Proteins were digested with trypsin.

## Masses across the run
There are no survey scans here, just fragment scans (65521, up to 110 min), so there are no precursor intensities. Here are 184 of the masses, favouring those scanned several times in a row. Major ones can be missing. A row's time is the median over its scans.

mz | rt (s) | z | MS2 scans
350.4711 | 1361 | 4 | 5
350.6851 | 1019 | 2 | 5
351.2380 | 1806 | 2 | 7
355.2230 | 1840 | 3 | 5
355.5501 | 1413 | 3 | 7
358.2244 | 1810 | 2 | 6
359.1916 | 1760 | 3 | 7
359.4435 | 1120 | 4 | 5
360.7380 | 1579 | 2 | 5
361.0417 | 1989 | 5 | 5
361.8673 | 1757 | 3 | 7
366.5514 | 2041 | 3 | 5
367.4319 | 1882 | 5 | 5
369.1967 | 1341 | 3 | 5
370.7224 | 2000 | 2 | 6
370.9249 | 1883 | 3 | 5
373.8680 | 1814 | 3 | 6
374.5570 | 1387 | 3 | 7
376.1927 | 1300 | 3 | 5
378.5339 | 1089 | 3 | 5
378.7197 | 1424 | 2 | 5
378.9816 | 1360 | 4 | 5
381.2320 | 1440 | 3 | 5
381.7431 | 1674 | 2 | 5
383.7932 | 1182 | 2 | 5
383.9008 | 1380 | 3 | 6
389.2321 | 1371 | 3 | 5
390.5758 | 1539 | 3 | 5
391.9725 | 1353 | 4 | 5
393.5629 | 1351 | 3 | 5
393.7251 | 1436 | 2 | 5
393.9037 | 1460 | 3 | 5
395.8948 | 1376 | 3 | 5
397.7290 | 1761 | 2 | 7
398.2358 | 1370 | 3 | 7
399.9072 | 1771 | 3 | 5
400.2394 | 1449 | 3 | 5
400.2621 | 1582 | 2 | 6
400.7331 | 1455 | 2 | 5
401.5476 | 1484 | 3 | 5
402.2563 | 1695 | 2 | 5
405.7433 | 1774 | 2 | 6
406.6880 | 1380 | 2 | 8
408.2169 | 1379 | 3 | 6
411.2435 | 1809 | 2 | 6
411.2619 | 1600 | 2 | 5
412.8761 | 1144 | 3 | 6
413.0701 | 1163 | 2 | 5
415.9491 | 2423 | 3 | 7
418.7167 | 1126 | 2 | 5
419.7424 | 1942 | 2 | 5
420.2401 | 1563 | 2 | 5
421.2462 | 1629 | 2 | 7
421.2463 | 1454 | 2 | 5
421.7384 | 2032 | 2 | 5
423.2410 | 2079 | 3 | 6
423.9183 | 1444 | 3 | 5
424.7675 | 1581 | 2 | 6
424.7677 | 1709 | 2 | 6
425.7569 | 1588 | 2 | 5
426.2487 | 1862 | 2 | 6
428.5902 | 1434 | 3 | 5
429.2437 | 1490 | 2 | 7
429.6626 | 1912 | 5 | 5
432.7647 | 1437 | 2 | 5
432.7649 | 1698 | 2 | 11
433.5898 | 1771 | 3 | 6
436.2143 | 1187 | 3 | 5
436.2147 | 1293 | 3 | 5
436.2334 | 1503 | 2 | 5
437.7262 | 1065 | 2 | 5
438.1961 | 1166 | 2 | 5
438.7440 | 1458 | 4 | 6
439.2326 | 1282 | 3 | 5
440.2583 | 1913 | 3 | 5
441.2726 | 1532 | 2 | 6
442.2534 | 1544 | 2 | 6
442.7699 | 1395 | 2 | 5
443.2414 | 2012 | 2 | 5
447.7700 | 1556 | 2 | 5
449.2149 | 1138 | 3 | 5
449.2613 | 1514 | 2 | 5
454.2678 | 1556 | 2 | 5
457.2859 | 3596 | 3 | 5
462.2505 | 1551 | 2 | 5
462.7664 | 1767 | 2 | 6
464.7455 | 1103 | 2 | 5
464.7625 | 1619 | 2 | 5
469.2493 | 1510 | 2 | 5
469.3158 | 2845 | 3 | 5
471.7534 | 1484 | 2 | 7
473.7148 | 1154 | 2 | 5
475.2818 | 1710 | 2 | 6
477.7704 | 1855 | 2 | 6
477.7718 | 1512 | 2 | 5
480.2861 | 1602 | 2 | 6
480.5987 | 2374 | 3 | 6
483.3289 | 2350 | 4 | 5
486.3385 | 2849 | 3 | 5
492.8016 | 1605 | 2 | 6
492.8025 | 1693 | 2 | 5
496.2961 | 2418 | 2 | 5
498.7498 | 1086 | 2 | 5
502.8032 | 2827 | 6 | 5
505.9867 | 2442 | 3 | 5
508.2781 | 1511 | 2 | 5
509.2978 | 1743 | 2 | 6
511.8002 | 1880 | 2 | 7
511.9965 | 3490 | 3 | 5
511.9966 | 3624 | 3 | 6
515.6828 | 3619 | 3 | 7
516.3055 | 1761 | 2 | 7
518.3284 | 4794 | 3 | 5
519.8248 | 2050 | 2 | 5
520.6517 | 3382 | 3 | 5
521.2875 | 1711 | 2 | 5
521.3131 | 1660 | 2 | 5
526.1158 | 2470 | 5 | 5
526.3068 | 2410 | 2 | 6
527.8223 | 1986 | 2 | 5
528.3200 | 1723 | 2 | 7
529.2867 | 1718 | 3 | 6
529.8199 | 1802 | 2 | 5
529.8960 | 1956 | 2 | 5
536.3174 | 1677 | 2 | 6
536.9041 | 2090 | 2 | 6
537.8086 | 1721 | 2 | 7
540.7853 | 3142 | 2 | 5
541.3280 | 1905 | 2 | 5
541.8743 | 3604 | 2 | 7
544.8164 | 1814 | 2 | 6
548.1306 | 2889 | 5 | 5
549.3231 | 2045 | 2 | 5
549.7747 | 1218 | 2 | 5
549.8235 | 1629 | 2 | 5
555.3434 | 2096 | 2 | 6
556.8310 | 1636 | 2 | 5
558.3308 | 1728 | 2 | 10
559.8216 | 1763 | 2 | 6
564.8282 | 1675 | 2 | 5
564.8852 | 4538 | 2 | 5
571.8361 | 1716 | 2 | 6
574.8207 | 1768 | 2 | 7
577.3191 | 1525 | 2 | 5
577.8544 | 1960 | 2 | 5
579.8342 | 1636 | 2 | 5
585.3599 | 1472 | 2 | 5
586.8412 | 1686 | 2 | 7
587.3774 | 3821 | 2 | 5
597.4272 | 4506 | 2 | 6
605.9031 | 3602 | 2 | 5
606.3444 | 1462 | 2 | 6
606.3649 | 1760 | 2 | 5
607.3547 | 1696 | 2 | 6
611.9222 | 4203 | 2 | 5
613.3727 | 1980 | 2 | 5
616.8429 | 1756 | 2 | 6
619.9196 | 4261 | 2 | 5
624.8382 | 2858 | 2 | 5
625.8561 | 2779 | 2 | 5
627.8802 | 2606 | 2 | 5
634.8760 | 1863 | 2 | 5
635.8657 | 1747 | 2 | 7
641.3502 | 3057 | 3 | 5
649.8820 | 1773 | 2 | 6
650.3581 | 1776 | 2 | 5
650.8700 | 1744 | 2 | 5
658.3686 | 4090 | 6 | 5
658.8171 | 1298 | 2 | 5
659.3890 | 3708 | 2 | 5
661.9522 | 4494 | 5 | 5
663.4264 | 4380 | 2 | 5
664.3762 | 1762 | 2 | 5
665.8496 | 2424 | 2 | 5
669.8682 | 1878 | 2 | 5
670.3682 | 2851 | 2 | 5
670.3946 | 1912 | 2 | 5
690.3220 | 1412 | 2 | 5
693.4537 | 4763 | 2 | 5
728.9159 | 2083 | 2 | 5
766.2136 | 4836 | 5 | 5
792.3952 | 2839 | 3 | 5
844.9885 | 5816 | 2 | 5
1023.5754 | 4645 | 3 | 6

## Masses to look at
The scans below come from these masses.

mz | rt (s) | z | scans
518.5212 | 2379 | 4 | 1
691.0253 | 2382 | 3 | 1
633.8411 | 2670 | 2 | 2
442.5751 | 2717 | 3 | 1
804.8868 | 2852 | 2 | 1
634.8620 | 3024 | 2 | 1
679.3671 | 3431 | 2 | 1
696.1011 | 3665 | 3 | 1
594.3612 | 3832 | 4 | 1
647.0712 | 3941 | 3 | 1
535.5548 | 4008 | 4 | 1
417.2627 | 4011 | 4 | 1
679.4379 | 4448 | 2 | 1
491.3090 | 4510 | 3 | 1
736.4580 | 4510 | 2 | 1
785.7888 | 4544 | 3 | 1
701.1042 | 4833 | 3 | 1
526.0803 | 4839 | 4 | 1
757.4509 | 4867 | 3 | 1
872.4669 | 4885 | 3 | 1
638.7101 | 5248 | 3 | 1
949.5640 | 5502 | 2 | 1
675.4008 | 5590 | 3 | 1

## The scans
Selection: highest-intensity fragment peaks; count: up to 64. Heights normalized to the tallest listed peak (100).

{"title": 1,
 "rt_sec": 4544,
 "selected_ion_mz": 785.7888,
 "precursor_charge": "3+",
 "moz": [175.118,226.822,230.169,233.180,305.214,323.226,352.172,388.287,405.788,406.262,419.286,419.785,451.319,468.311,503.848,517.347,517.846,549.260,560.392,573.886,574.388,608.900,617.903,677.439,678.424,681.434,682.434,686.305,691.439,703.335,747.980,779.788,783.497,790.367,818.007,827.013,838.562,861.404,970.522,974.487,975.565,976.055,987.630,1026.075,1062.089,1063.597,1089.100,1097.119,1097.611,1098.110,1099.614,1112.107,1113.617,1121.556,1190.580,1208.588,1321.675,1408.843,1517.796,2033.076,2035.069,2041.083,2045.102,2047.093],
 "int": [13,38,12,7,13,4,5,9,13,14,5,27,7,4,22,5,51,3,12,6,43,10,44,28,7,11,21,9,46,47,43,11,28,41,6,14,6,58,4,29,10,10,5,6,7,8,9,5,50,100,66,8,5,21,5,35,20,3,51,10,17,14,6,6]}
Peptide: (+304.21)-TK(+304.21)PVLSFLASPGGTSER, very high
Matched peaks: {"y1": 175.118, "y5": 549.260, "y7": 703.335, "y7(2+)": 352.172, "y8": 790.367, "y9": 861.404, "y10": 974.487, "y11": 1121.556, "y12": 1208.588, "y13": 1321.675, "y15": 1517.796, "b1": 406.262, "b2": 838.562, "b2(2+)": 419.785, "b3(2+)": 468.311, "b4(2+)": 517.846, "b5(2+)": 574.388, "b6(2+)": 617.903, "b7(2+)": 691.439, "b8(2+)": 747.980, "b9(2+)": 783.497, "b10(2+)": 827.013, "y7-NH3": 686.305, "y12-H2O": 1190.580, "b6-H2O(2+)": 608.900, "b7-H2O(2+)": 682.434, "b10-H2O(2+)": 818.007, "prec-H2O(3+)": 779.788, "tag ion": 305.214}

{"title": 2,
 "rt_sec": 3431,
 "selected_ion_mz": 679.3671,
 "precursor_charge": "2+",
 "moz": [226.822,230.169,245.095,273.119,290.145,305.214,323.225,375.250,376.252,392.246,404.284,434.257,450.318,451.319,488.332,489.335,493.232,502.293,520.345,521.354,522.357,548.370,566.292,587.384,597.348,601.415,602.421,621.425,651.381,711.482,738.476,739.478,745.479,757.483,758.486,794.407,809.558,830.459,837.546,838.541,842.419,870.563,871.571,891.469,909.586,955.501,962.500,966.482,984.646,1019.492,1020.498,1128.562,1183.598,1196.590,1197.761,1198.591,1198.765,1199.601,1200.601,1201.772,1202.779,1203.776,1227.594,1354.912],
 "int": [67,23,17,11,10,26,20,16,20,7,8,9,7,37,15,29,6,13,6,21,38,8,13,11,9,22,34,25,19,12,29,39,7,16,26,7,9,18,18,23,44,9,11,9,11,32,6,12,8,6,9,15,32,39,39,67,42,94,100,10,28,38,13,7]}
Peptide: (+304.21)-SATDYLIDR, high
Matched peaks: {"y2": 290.145, "y6": 794.407, "y8": 966.482, "b1": 392.246, "b5": 842.419, "b6": 955.501, "b8": 1183.598, "y2-NH3": 273.119, "tag ion": 305.214}

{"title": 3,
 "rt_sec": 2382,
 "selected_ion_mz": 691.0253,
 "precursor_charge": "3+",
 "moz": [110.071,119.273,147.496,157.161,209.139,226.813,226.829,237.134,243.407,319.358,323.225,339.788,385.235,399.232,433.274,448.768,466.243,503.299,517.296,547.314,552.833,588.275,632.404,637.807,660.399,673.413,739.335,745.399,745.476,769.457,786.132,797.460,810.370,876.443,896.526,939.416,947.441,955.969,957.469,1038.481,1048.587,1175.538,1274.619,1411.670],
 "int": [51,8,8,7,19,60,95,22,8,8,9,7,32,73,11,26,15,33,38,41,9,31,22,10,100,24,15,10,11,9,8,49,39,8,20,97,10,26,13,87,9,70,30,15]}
Peptide: (+304.21)-QNLHVHVEASGEQYR, very high
Matched peaks: {"y3": 466.243, "y6": 739.335, "y7": 810.370, "y8": 939.416, "y9": 1038.481, "y10": 1175.538, "y10(2+)": 588.275, "y11": 1274.619, "y11(2+)": 637.807, "y12": 1411.670, "b1": 433.274, "b2": 547.314, "b3": 660.399, "b4": 797.460, "b4(2+)": 399.232, "b5": 896.526, "b5(2+)": 448.768, "b6(2+)": 517.296, "a3": 632.404, "internal HV-CO": 209.139, "internal HV": 237.134, "immonium H": 110.071}

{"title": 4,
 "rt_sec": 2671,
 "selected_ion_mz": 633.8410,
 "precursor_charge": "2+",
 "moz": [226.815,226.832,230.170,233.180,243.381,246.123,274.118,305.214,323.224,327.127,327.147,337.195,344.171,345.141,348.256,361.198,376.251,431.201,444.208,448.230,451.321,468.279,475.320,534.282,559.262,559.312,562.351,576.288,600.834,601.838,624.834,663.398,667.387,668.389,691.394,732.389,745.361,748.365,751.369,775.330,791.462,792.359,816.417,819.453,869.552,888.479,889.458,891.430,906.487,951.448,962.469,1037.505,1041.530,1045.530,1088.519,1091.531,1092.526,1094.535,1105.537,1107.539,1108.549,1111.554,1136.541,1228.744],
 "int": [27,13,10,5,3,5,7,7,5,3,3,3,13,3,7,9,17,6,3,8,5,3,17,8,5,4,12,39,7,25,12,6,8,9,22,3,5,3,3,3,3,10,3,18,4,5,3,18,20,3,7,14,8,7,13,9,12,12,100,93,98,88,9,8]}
Peptide: (+304.21)-AVSEQSWR, very high
Matched peaks: {"y2": 361.198, "y3": 448.230, "y4": 576.288, "y6": 792.359, "y7": 891.430, "b1": 376.251, "b2": 475.320, "b3": 562.351, "b4": 691.394, "b5": 819.453, "b6": 906.487, "y2-NH3": 344.171, "y3-NH3": 431.201, "y4-NH3": 559.262, "y6-NH3": 775.330, "b6-H2O": 888.479, "b6-NH3": 889.458, "a1": 348.256, "a4": 663.398, "a5": 791.462, "prec-H2O(2+)": 624.834, "internal SEQ-H2O": 327.127, "internal SEQ": 345.141, "internal VSEQ": 444.208, "tag ion": 305.214}

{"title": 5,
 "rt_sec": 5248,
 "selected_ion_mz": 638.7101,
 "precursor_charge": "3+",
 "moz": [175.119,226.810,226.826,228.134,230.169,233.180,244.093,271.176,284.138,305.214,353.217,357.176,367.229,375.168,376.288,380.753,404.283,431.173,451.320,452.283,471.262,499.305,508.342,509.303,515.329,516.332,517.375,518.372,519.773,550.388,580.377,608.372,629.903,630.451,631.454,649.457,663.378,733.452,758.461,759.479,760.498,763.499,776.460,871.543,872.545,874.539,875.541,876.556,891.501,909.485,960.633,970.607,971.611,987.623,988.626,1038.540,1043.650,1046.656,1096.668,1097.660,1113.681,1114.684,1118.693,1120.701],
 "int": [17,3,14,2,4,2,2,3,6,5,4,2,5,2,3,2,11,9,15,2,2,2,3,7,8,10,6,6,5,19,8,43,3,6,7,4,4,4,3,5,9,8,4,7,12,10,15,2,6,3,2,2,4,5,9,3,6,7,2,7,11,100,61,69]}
Peptide: (+304.21)-FGVPWM(+15.99)INVVK(+304.21), very high
Matched peaks: {"y1": 451.320, "y2": 550.388, "y3": 649.457, "y4": 763.499, "b1": 452.283, "b2": 509.303, "b3": 608.372, "b5": 891.501, "b6": 1038.540, "a3": 580.377, "tag ion": 305.214}

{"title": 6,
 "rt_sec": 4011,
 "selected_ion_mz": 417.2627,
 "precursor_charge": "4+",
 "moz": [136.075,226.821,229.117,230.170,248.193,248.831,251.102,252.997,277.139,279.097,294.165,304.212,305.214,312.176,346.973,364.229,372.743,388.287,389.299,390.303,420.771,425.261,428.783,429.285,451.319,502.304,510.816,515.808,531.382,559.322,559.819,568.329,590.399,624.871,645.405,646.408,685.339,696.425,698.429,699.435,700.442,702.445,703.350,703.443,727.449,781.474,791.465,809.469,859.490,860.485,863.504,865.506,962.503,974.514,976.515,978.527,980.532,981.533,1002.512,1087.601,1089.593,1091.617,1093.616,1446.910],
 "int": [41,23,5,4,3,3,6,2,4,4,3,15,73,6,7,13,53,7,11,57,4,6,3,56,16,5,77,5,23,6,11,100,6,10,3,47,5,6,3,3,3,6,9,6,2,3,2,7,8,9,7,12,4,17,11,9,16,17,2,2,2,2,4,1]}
Peptide: (+304.21)-LLDYLHRK(+304.21), very high
Matched peaks: {"y1": 451.319, "y2(2+)": 304.212, "y3(2+)": 372.743, "y3(3+)": 248.831, "y4(2+)": 429.285, "y5(2+)": 510.816, "y6(2+)": 568.329, "y7(2+)": 624.871, "b2": 531.382, "b3": 646.408, "b4": 809.469, "y3-NH3": 727.449, "y3-NH3(2+)": 364.229, "y4-NH3(2+)": 420.771, "y5-NH3(2+)": 502.304, "y6-H2O(2+)": 559.322, "y6-NH3(2+)": 559.819, "b4-H2O": 791.465, "a1": 390.303, "a4": 781.474, "internal LD": 229.117, "internal DY-CO": 251.102, "internal DY": 279.097, "internal HR": 294.165, "immonium Y": 136.075, "tag ion": 305.214}

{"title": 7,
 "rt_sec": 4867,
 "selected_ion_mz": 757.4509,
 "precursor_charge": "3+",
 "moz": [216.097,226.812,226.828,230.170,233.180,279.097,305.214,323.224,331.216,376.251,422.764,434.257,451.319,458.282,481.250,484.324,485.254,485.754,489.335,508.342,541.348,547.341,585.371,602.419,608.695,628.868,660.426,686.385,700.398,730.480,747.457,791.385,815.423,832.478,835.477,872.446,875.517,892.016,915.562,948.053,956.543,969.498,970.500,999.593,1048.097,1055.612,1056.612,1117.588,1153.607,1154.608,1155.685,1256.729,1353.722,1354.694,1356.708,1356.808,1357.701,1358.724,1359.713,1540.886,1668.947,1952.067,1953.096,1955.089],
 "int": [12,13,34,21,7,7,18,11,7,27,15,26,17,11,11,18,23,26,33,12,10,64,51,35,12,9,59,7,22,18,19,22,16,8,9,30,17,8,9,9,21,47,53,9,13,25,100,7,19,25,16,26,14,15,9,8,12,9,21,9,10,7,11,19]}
Peptide: (+304.21)-ALIQNAVTGVTK(+304.21)GFSR, very high
Matched peaks: {"y6": 999.593, "y8": 1155.685, "y9": 1256.729, "y9(2+)": 628.868, "y12": 1540.886, "y13": 1668.947, "y15(2+)": 948.053, "b1": 376.251, "b2": 489.335, "b3": 602.419, "b4": 730.480, "b6": 915.562, "tag ion": 305.214}
Apparently also in the isolation window: (+304.21)-ELLSQYDFPGDDTPIVR (3+), giving y4 484.324, b2 547.341, y5 585.371, b3 660.426, y6 700.398, b4 747.457, y7 815.423, y8 872.446, b5 875.517, y9 969.498, b7 1153.607

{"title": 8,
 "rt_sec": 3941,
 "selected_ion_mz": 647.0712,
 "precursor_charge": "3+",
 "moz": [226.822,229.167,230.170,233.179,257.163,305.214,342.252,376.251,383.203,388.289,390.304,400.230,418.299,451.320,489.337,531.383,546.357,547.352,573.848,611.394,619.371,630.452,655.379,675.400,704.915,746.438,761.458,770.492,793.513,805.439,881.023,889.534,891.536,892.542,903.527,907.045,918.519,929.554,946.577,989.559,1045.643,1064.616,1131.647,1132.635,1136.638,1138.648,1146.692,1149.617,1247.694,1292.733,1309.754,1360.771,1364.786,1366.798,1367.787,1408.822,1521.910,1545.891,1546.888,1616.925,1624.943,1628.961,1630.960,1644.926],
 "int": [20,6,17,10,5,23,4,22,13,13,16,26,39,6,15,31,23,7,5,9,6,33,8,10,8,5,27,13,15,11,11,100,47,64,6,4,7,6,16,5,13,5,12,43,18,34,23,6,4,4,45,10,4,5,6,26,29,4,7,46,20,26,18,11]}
Peptide: (+304.21)-ILVYTVNK(+304.21)PQR, very high
Matched peaks: {"y3": 400.230, "y5": 946.577, "y6": 1045.643, "y7": 1146.692, "y7(2+)": 573.848, "y8": 1309.754, "y8(2+)": 655.379, "y9": 1408.822, "y9(2+)": 704.915, "y10": 1521.910, "y10(2+)": 761.458, "b1": 418.299, "b2": 531.383, "b3": 630.452, "b4": 793.513, "b8(2+)": 770.492, "y3-NH3": 383.203, "y5-NH3": 929.554, "y8-NH3": 1292.733, "a1": 390.304, "tag ion": 305.214}

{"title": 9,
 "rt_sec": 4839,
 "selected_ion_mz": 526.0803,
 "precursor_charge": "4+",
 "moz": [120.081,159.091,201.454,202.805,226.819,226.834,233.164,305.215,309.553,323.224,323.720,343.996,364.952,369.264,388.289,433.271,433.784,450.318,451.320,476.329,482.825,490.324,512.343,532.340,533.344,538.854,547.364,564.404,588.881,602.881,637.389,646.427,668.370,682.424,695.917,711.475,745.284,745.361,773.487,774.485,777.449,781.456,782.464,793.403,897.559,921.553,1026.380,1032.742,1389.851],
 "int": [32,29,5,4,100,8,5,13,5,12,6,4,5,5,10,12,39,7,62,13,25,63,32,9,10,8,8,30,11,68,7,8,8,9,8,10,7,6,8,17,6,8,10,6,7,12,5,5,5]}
Peptide: (+304.21)-K(+304.21)EIPQWFIK(+304.21), very high
Matched peaks: {"y1": 451.320, "y2": 564.404, "y3": 711.475, "y4": 897.559, "b1(2+)": 369.264, "b2(2+)": 433.784, "b3(2+)": 490.324, "b4(2+)": 538.854, "b5(2+)": 602.881, "b6(2+)": 695.917, "immonium F": 120.081, "immonium W": 159.091, "tag ion": 305.215}

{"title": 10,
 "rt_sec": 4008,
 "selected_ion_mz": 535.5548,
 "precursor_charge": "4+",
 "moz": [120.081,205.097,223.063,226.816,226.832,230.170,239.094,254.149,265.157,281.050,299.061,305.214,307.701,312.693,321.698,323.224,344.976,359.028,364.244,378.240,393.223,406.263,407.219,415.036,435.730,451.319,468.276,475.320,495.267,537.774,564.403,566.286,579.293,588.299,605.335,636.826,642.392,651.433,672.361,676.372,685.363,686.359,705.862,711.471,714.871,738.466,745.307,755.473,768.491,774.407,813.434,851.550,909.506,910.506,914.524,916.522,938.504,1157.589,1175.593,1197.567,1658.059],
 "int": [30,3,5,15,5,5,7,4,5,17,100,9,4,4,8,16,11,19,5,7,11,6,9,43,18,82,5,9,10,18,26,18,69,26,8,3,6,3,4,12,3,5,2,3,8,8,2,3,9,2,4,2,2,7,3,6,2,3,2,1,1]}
Peptide: (+304.21)-YHAHGFGTPVGFLK(+304.21), very high
Matched peaks: {"y1": 451.319, "y2": 564.403, "y3": 711.471, "y4": 768.491, "b1": 468.276, "b2": 605.335, "b3": 676.372, "b4": 813.434, "b4(2+)": 407.219, "b5(2+)": 435.730, "b7(2+)": 537.774, "b8": 1175.593, "b8(2+)": 588.299, "b9(2+)": 636.826, "b10(2+)": 686.359, "b11(2+)": 714.871, "b8-H2O": 1157.589, "b8-H2O(2+)": 579.293, "b11-H2O(2+)": 705.862, "internal GF": 205.097, "internal PVG": 254.149, "immonium F": 120.081, "tag ion": 305.214}

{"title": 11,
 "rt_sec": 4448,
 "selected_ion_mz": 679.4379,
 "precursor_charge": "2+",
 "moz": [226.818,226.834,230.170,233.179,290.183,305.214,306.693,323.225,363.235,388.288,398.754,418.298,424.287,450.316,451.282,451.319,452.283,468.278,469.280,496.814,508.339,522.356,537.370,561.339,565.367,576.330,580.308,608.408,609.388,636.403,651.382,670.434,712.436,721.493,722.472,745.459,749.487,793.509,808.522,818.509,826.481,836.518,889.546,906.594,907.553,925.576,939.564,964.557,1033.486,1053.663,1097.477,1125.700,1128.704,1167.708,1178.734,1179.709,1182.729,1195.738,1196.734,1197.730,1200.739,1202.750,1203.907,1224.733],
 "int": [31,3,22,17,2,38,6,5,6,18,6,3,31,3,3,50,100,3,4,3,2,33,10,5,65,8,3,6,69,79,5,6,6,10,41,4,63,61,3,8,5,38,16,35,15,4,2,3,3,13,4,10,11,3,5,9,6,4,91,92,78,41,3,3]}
Peptide: (+304.21)-FIALSAK(+304.21), very high
Matched peaks: {"y1": 451.319, "y2": 522.356, "y3": 609.388, "y4": 722.472, "y5": 793.509, "y6": 906.594, "b1": 452.283, "b2": 565.367, "b3": 636.403, "b4": 749.487, "b5": 836.518, "b6": 907.553, "b5-H2O": 818.509, "b6-H2O": 889.546, "a1": 424.287, "a2": 537.370, "a3": 608.408, "a4": 721.493, "a5": 808.522, "prec-H2O(2+)": 670.434, "tag ion": 305.214}

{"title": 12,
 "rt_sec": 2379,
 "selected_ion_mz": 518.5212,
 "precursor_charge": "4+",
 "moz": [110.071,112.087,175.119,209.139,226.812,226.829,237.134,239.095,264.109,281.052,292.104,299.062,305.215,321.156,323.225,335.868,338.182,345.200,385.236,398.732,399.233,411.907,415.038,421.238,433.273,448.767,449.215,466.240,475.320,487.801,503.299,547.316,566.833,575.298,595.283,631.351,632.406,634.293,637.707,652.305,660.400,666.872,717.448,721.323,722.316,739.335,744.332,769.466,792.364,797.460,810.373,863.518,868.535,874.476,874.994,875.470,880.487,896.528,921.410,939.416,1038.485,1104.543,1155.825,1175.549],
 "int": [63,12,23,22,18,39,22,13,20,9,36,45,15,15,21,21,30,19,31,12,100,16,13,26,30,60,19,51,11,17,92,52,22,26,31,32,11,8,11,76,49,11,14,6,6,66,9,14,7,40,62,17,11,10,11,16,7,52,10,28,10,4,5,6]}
Same neutral mass as scan 3, at another charge and at about the same time. Recurring here: scan 3's b5, b5(2+), y3, y6, y7, y8, y9 and y10.
Peptide: (+304.21)-QNLHVHVEASGEQYR, very high
Matched peaks: {"y1": 175.119, "y2": 338.182, "y3": 466.240, "y4": 595.283, "y5": 652.305, "y6": 739.335, "y7": 810.373, "y8": 939.416, "y9": 1038.485, "y10": 1175.549, "b1": 433.273, "b2": 547.316, "b3": 660.400, "b4": 797.460, "b4(2+)": 399.233, "b5": 896.528, "b5(2+)": 448.767, "b6(3+)": 345.200, "b7(2+)": 566.833, "b8(2+)": 631.351, "b8(3+)": 421.238, "b9(2+)": 666.872, "y2-NH3": 321.156, "y3-NH3": 449.215, "y5-H2O": 634.293, "y6-H2O": 721.323, "y6-NH3": 722.316, "y7-H2O": 792.364, "y8-H2O": 921.410, "a3": 632.406, "a4": 769.466, "a5": 868.535, "internal HV-CO": 209.139, "internal HV": 237.134, "immonium H": 110.071, "immonium R-NH3": 112.087, "tag ion": 305.215}

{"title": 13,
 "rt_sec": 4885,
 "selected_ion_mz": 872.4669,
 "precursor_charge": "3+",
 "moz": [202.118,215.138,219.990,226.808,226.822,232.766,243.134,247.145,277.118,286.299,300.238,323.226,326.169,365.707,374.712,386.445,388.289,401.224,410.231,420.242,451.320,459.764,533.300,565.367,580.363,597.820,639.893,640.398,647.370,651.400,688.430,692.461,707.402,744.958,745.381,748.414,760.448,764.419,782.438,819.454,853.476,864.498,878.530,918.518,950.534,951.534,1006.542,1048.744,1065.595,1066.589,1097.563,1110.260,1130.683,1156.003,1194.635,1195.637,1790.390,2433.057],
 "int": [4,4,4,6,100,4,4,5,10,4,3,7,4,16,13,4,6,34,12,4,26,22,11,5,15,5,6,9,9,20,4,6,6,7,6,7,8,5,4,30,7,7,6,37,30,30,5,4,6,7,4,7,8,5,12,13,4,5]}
Peptide: (+304.21)-DVQTAVFEIETQPAMAEK(+304.21), very high
Matched peaks: {"y1": 451.320, "y2": 580.363, "y3": 651.400, "y4": 782.438, "y5": 853.476, "y6": 950.534, "b1": 420.242, "b3": 647.370, "b4": 748.414, "b5": 819.454, "b6": 918.518, "b7": 1065.595, "b8": 1194.635, "y6+i": 951.534, "b7+i": 1066.589, "b8+i": 1195.637}

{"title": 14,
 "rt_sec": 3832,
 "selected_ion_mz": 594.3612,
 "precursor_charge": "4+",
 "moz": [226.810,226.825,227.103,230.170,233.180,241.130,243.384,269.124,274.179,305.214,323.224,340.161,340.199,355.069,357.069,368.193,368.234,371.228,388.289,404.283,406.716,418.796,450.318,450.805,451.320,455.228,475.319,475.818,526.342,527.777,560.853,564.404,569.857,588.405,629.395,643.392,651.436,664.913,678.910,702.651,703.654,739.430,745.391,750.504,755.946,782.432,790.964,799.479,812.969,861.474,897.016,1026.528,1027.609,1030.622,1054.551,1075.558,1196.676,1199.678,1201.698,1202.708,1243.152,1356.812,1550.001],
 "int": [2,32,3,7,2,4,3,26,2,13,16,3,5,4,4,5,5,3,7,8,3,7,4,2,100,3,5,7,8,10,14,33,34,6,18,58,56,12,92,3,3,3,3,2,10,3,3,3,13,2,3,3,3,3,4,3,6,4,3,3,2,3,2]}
Peptide: (+304.21)-VK(+304.21)NTSFAPGNVSIK(+304.21), very high
Matched peaks: {"y1": 451.320, "y2": 564.404, "y3": 651.436, "y4": 750.504, "b1": 404.283, "b2(2+)": 418.796, "b3(2+)": 475.818, "b4(2+)": 526.342, "b5(2+)": 569.857, "b6(2+)": 643.392, "b7": 1356.812, "b7(2+)": 678.910, "b9(2+)": 755.946, "b10(2+)": 812.969, "b5-H2O(2+)": 560.853, "b12-H2O(2+)": 897.016, "internal PGN": 269.124, "internal APGN": 340.161, "internal PGNV": 368.193, "internal PGNVS": 455.228, "tag ion": 305.214}

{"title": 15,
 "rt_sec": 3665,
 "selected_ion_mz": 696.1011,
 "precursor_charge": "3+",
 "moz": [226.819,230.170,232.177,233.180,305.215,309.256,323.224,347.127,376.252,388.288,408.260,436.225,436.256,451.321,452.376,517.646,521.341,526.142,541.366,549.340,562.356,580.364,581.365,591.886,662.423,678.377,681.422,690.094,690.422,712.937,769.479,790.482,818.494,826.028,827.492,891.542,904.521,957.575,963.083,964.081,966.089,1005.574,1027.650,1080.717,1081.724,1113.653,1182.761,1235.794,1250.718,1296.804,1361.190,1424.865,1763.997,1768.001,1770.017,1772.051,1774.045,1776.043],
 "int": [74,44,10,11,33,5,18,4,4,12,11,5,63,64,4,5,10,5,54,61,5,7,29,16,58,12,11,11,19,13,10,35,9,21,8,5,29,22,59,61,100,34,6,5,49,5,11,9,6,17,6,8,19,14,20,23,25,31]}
Peptide: (+304.21)-MLLQNTPTK(+304.21)K(+304.21), very high
Matched peaks: {"y1": 451.321, "y4": 1081.724, "y4(2+)": 541.366, "y5": 1182.761, "y5(2+)": 591.886, "y6": 1296.804, "y7": 1424.865, "y7(2+)": 712.937, "y8(2+)": 769.479, "y9(2+)": 826.028, "b1": 436.256, "b2": 549.340, "b3": 662.423, "b4": 790.482, "b5": 904.521, "b6": 1005.574, "b9(2+)": 818.494, "a1": 408.260, "a2": 521.341, "prec-H2O(3+)": 690.094, "prec-NH3(3+)": 690.422, "tag ion": 305.215}

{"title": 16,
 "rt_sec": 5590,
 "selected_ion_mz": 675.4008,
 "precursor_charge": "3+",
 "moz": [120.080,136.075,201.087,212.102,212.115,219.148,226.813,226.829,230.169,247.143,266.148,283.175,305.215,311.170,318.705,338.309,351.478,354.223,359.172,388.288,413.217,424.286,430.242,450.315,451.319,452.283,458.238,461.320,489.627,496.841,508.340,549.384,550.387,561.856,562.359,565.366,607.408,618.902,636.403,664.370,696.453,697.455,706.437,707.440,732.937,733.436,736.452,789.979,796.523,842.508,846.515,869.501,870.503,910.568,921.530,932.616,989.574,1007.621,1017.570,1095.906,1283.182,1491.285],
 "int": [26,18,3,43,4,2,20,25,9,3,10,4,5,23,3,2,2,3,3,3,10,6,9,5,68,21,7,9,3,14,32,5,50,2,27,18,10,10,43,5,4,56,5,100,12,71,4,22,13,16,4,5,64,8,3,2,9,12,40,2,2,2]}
Peptide: (+304.21)-FIAAYFPNVFVK(+304.21), very high
Matched peaks: {"y1": 451.319, "y2": 550.387, "y3": 697.455, "y4": 796.523, "y5": 910.568, "y6": 1007.621, "b1": 452.283, "b2": 565.366, "b3": 636.403, "b4": 707.440, "b5": 870.503, "b6": 1017.570, "a1": 424.286, "a5": 842.508, "a6": 989.574, "internal PN": 212.102, "internal VF-CO": 219.148, "internal VF": 247.143, "internal PNV": 311.170, "internal FPN": 359.172, "internal FPNV": 458.238, "immonium F": 120.080, "immonium Y": 136.075, "tag ion": 305.215}

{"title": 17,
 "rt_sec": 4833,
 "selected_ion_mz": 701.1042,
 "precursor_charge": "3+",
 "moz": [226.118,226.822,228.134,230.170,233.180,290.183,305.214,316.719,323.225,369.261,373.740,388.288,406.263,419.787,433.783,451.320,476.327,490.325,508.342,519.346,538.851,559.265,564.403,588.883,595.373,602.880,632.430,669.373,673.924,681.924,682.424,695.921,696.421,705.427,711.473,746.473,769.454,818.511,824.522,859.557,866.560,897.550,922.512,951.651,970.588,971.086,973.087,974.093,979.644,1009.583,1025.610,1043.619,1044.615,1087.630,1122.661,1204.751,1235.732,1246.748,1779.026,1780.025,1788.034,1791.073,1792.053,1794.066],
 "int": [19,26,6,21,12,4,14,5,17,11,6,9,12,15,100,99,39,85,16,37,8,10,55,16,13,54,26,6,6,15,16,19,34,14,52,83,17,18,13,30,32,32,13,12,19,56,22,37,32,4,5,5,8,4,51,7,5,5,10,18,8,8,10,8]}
Same neutral mass as scan 9, in a different charge state and at about the same time. Recurring here: that scan's b3(2+), b4(2+), b5(2+), b6(2+), y1, y2, y3 and y4.
Peptide: (+304.21)-K(+304.21)EIPQWFIK(+304.21), very high
Matched peaks: {"y1": 451.320, "y2": 564.403, "y3": 711.473, "y4": 897.550, "y5": 1025.610, "y6": 1122.661, "b1(2+)": 369.261, "b2": 866.560, "b2(2+)": 433.783, "b3": 979.644, "b3(2+)": 490.325, "b4(2+)": 538.851, "b5": 1204.751, "b5(2+)": 602.880, "b6(2+)": 695.921, "b7(2+)": 769.454, "a3": 951.651, "internal PQ": 226.118, "internal PQWF": 559.265, "tag ion": 305.214}

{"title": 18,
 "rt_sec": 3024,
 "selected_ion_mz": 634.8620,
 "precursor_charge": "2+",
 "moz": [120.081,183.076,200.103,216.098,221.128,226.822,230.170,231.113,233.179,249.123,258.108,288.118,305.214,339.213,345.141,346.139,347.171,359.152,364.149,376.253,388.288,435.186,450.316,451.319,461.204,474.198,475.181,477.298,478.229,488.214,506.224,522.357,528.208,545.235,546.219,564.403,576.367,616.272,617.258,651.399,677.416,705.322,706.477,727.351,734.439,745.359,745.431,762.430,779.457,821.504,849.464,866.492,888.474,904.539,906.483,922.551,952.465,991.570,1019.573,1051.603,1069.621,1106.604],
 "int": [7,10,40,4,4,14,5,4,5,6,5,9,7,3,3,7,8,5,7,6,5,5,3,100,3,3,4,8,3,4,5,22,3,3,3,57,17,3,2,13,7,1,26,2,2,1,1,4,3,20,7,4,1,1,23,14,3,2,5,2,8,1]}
Peptide: AQFTDAAIK(+304.21), very high
Matched peaks: {"y1": 451.319, "y2": 564.403, "y4": 706.477, "y5": 821.504, "y6": 922.551, "y7": 1069.621, "b2": 200.103, "b3": 347.171, "b7": 705.322, "y6-H2O": 904.539, "y7-H2O": 1051.603, "b2-NH3": 183.076, "b5-H2O": 545.235, "b5-NH3": 546.219, "b6-H2O": 616.272, "b6-NH3": 617.258, "internal FT-CO": 221.128, "internal FT-H2O": 231.113, "internal FT": 249.123, "internal DAA": 258.108, "internal TDA": 288.118, "internal FTD-H2O": 346.139, "internal FTD": 364.149, "internal FTDA": 435.186, "immonium F": 120.081, "tag ion": 305.214}

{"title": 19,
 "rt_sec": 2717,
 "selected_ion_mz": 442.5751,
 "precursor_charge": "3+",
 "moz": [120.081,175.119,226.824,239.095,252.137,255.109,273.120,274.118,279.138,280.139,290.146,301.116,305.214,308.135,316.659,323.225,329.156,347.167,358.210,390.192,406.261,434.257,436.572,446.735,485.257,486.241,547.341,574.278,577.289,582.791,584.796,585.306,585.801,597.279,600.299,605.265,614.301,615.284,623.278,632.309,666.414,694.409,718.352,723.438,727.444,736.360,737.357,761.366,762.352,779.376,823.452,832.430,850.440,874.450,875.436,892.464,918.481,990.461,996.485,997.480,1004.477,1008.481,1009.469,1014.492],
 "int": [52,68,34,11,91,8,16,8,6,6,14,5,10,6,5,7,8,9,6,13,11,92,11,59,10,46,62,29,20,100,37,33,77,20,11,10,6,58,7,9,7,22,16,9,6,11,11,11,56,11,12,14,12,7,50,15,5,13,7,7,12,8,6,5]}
Peptide: (+304.21)-ELFEGRDR, very high
Matched peaks: {"y1": 175.119, "y2": 290.146, "y4(2+)": 252.137, "y5": 632.309, "y5(2+)": 316.659, "y6": 779.376, "y6(2+)": 390.192, "y7": 892.464, "y7(2+)": 446.735, "b1": 434.257, "b2": 547.341, "b3": 694.409, "b4": 823.452, "y2-NH3": 273.120, "y4-H2O": 485.257, "y4-NH3": 486.241, "y5-H2O": 614.301, "y5-NH3": 615.284, "y6-H2O": 761.366, "y6-NH3": 762.352, "y7-H2O": 874.450, "y7-NH3": 875.436, "a1": 406.261, "a3": 666.414, "prec-H2O(3+)": 436.572, "internal GRD": 329.156, "immonium F": 120.081, "tag ion": 305.214}

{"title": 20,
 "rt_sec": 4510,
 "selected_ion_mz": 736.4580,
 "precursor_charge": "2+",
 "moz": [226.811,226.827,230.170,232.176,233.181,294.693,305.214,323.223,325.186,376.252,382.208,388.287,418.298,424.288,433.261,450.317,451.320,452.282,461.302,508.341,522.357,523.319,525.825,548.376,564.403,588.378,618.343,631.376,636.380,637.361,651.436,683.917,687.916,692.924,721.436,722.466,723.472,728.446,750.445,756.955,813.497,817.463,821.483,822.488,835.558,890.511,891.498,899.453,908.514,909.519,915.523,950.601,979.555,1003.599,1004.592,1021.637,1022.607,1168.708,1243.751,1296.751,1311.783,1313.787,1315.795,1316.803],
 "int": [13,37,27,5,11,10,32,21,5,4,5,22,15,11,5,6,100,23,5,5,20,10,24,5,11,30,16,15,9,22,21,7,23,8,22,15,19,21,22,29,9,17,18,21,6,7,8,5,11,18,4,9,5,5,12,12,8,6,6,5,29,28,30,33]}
Peptide: (+304.21)-FANLASIK(+304.21), very high
Matched peaks: {"y1": 451.320, "y2": 564.403, "y3": 651.436, "y4": 722.466, "y5": 835.558, "b1": 452.282, "b2": 523.319, "b3": 637.361, "b4": 750.445, "b5": 821.483, "b6": 908.514, "b6-H2O": 890.511, "a1": 424.288, "tag ion": 305.214}

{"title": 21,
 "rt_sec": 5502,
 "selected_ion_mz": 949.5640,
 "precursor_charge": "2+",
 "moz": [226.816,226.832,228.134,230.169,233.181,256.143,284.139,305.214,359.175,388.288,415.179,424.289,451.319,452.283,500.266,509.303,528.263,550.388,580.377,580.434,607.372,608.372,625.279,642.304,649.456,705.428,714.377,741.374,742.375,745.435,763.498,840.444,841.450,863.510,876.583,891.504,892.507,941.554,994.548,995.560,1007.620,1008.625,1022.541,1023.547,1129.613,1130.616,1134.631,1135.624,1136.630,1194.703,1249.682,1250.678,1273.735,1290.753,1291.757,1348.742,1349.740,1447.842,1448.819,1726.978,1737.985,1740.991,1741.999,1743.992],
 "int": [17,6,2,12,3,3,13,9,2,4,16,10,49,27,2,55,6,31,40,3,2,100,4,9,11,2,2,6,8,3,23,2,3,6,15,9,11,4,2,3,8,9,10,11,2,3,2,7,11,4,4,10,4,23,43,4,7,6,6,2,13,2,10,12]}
Against scan 5, this peptide measures about 16.00 Da lighter. Shared peaks include that scan's b1, b2, b3, b5, y1, y2, y3 and y4. Moved by the same mass: that scan's b6 to 1022.541.
Peptide: (+304.21)-FGVPWMINVVK(+304.21), very high
Matched peaks: {"y1": 451.319, "y2": 550.388, "y3": 649.456, "y4": 763.498, "y5": 876.583, "y6": 1007.620, "y8": 1290.753, "b1": 452.283, "b2": 509.303, "b3": 608.372, "b4": 705.428, "b5": 891.504, "b6": 1022.541, "b7": 1135.624, "b8": 1249.682, "b9": 1348.742, "y8-NH3": 1273.735, "a1": 424.289, "a3": 580.377, "a5": 863.510, "a6": 994.548, "internal IN": 228.134, "internal PW-CO": 256.143, "internal PW": 284.139, "internal MIN": 359.175, "internal PWM": 415.179, "internal PWMI": 528.263, "internal PWMIN": 642.304, "internal PWMINV": 741.374, "tag ion": 305.214, "a6+i": 995.560, "y6+i": 1008.625, "b6+i": 1023.547}

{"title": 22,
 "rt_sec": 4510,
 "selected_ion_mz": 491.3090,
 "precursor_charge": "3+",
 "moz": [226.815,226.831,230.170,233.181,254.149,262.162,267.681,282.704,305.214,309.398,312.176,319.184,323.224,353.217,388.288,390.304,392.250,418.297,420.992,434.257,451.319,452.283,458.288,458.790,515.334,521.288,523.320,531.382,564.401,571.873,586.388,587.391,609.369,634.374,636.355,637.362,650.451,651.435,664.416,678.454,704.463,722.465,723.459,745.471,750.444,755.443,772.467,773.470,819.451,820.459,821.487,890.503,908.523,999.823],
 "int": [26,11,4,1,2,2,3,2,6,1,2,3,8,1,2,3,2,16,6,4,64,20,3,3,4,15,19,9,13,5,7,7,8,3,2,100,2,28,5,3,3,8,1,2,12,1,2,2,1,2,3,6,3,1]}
The same neutral mass as scan 20, at another charge and at about the same time. Recurring here: scan 20's b3, b4, b5, b6, y1, y2, y3 and y4.
Peptide: (+304.21)-FANLASIK(+304.21), very high
Matched peaks: {"y1": 451.319, "y2": 564.401, "y2(2+)": 282.704, "y3": 651.435, "y4": 722.465, "b1": 452.283, "b2": 523.320, "b3": 637.362, "b4": 750.444, "b5": 821.487, "b6": 908.523, "y4-H2O": 704.463, "b6-H2O": 890.503, "a3": 609.369, "tag ion": 305.214}

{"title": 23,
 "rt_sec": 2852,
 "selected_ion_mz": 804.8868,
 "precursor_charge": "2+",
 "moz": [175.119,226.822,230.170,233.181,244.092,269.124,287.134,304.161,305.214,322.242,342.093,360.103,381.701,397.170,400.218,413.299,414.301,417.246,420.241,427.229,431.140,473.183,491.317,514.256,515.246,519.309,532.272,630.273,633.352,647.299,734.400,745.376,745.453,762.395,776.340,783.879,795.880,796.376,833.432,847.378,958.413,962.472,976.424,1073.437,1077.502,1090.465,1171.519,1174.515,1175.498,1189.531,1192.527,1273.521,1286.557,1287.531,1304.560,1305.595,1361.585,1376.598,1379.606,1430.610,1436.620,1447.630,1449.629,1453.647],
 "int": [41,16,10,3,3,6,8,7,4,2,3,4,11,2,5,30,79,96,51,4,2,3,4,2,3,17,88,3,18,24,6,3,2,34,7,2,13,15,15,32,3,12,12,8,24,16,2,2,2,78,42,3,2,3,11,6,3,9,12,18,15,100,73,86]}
Peptide: (+304.21)-DVNEAEDDLER, very high
Matched peaks: {"y1": 175.119, "y2": 304.161, "y3": 417.246, "y4": 532.272, "y5": 647.299, "y6": 776.340, "y7": 847.378, "y8": 976.424, "y9": 1090.465, "y10": 1189.531, "b1": 420.241, "b2": 519.309, "b3": 633.352, "b4": 762.395, "b5": 833.432, "b6": 962.472, "b7": 1077.502, "b8": 1192.527, "y2-NH3": 287.134, "y3-NH3": 400.218, "y4-H2O": 514.256, "y4-NH3": 515.246, "y5-NH3": 630.273, "y8-H2O": 958.413, "y9-NH3": 1073.437, "y10-H2O": 1171.519, "b8-H2O": 1174.515, "b8-NH3": 1175.498, "a2": 491.317, "a4": 734.400, "prec-H2O(2+)": 795.880, "prec-NH3(2+)": 796.376, "internal NE": 244.092, "internal EDD-H2O": 342.093, "internal EDD": 360.103, "internal AEDD": 431.140, "tag ion": 305.214}

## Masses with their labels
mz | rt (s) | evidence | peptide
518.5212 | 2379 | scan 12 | (+304.21)-QNLHVHVEASGEQYR
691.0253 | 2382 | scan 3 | (+304.21)-QNLHVHVEASGEQYR
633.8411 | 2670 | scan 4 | (+304.21)-AVSEQSWR
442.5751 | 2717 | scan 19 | (+304.21)-ELFEGRDR
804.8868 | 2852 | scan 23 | (+304.21)-DVNEAEDDLER
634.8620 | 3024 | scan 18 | AQFTDAAIK(+304.21)
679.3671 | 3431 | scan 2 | (+304.21)-SATDYLIDR
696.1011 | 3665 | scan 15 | (+304.21)-MLLQNTPTK(+304.21)K(+304.21)
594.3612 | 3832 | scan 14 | (+304.21)-VK(+304.21)NTSFAPGNVSIK(+304.21)
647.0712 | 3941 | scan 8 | (+304.21)-ILVYTVNK(+304.21)PQR
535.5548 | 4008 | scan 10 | (+304.21)-YHAHGFGTPVGFLK(+304.21)
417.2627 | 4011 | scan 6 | (+304.21)-LLDYLHRK(+304.21)
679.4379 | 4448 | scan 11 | (+304.21)-FIALSAK(+304.21)
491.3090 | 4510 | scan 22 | (+304.21)-FANLASIK(+304.21)
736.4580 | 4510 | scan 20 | (+304.21)-FANLASIK(+304.21)
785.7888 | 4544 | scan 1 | (+304.21)-TK(+304.21)PVLSFLASPGGTSER
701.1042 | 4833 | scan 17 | (+304.21)-K(+304.21)EIPQWFIK(+304.21)
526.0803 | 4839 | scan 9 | (+304.21)-K(+304.21)EIPQWFIK(+304.21)
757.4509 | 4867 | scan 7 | (+304.21)-ALIQNAVTGVTK(+304.21)GFSR
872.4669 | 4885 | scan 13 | (+304.21)-DVQTAVFEIETQPAMAEK(+304.21)
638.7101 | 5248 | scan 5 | (+304.21)-FGVPWM(+15.99)INVVK(+304.21)
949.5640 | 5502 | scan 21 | (+304.21)-FGVPWMINVVK(+304.21)
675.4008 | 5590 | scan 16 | (+304.21)-FIAAYFPNVFVK(+304.21)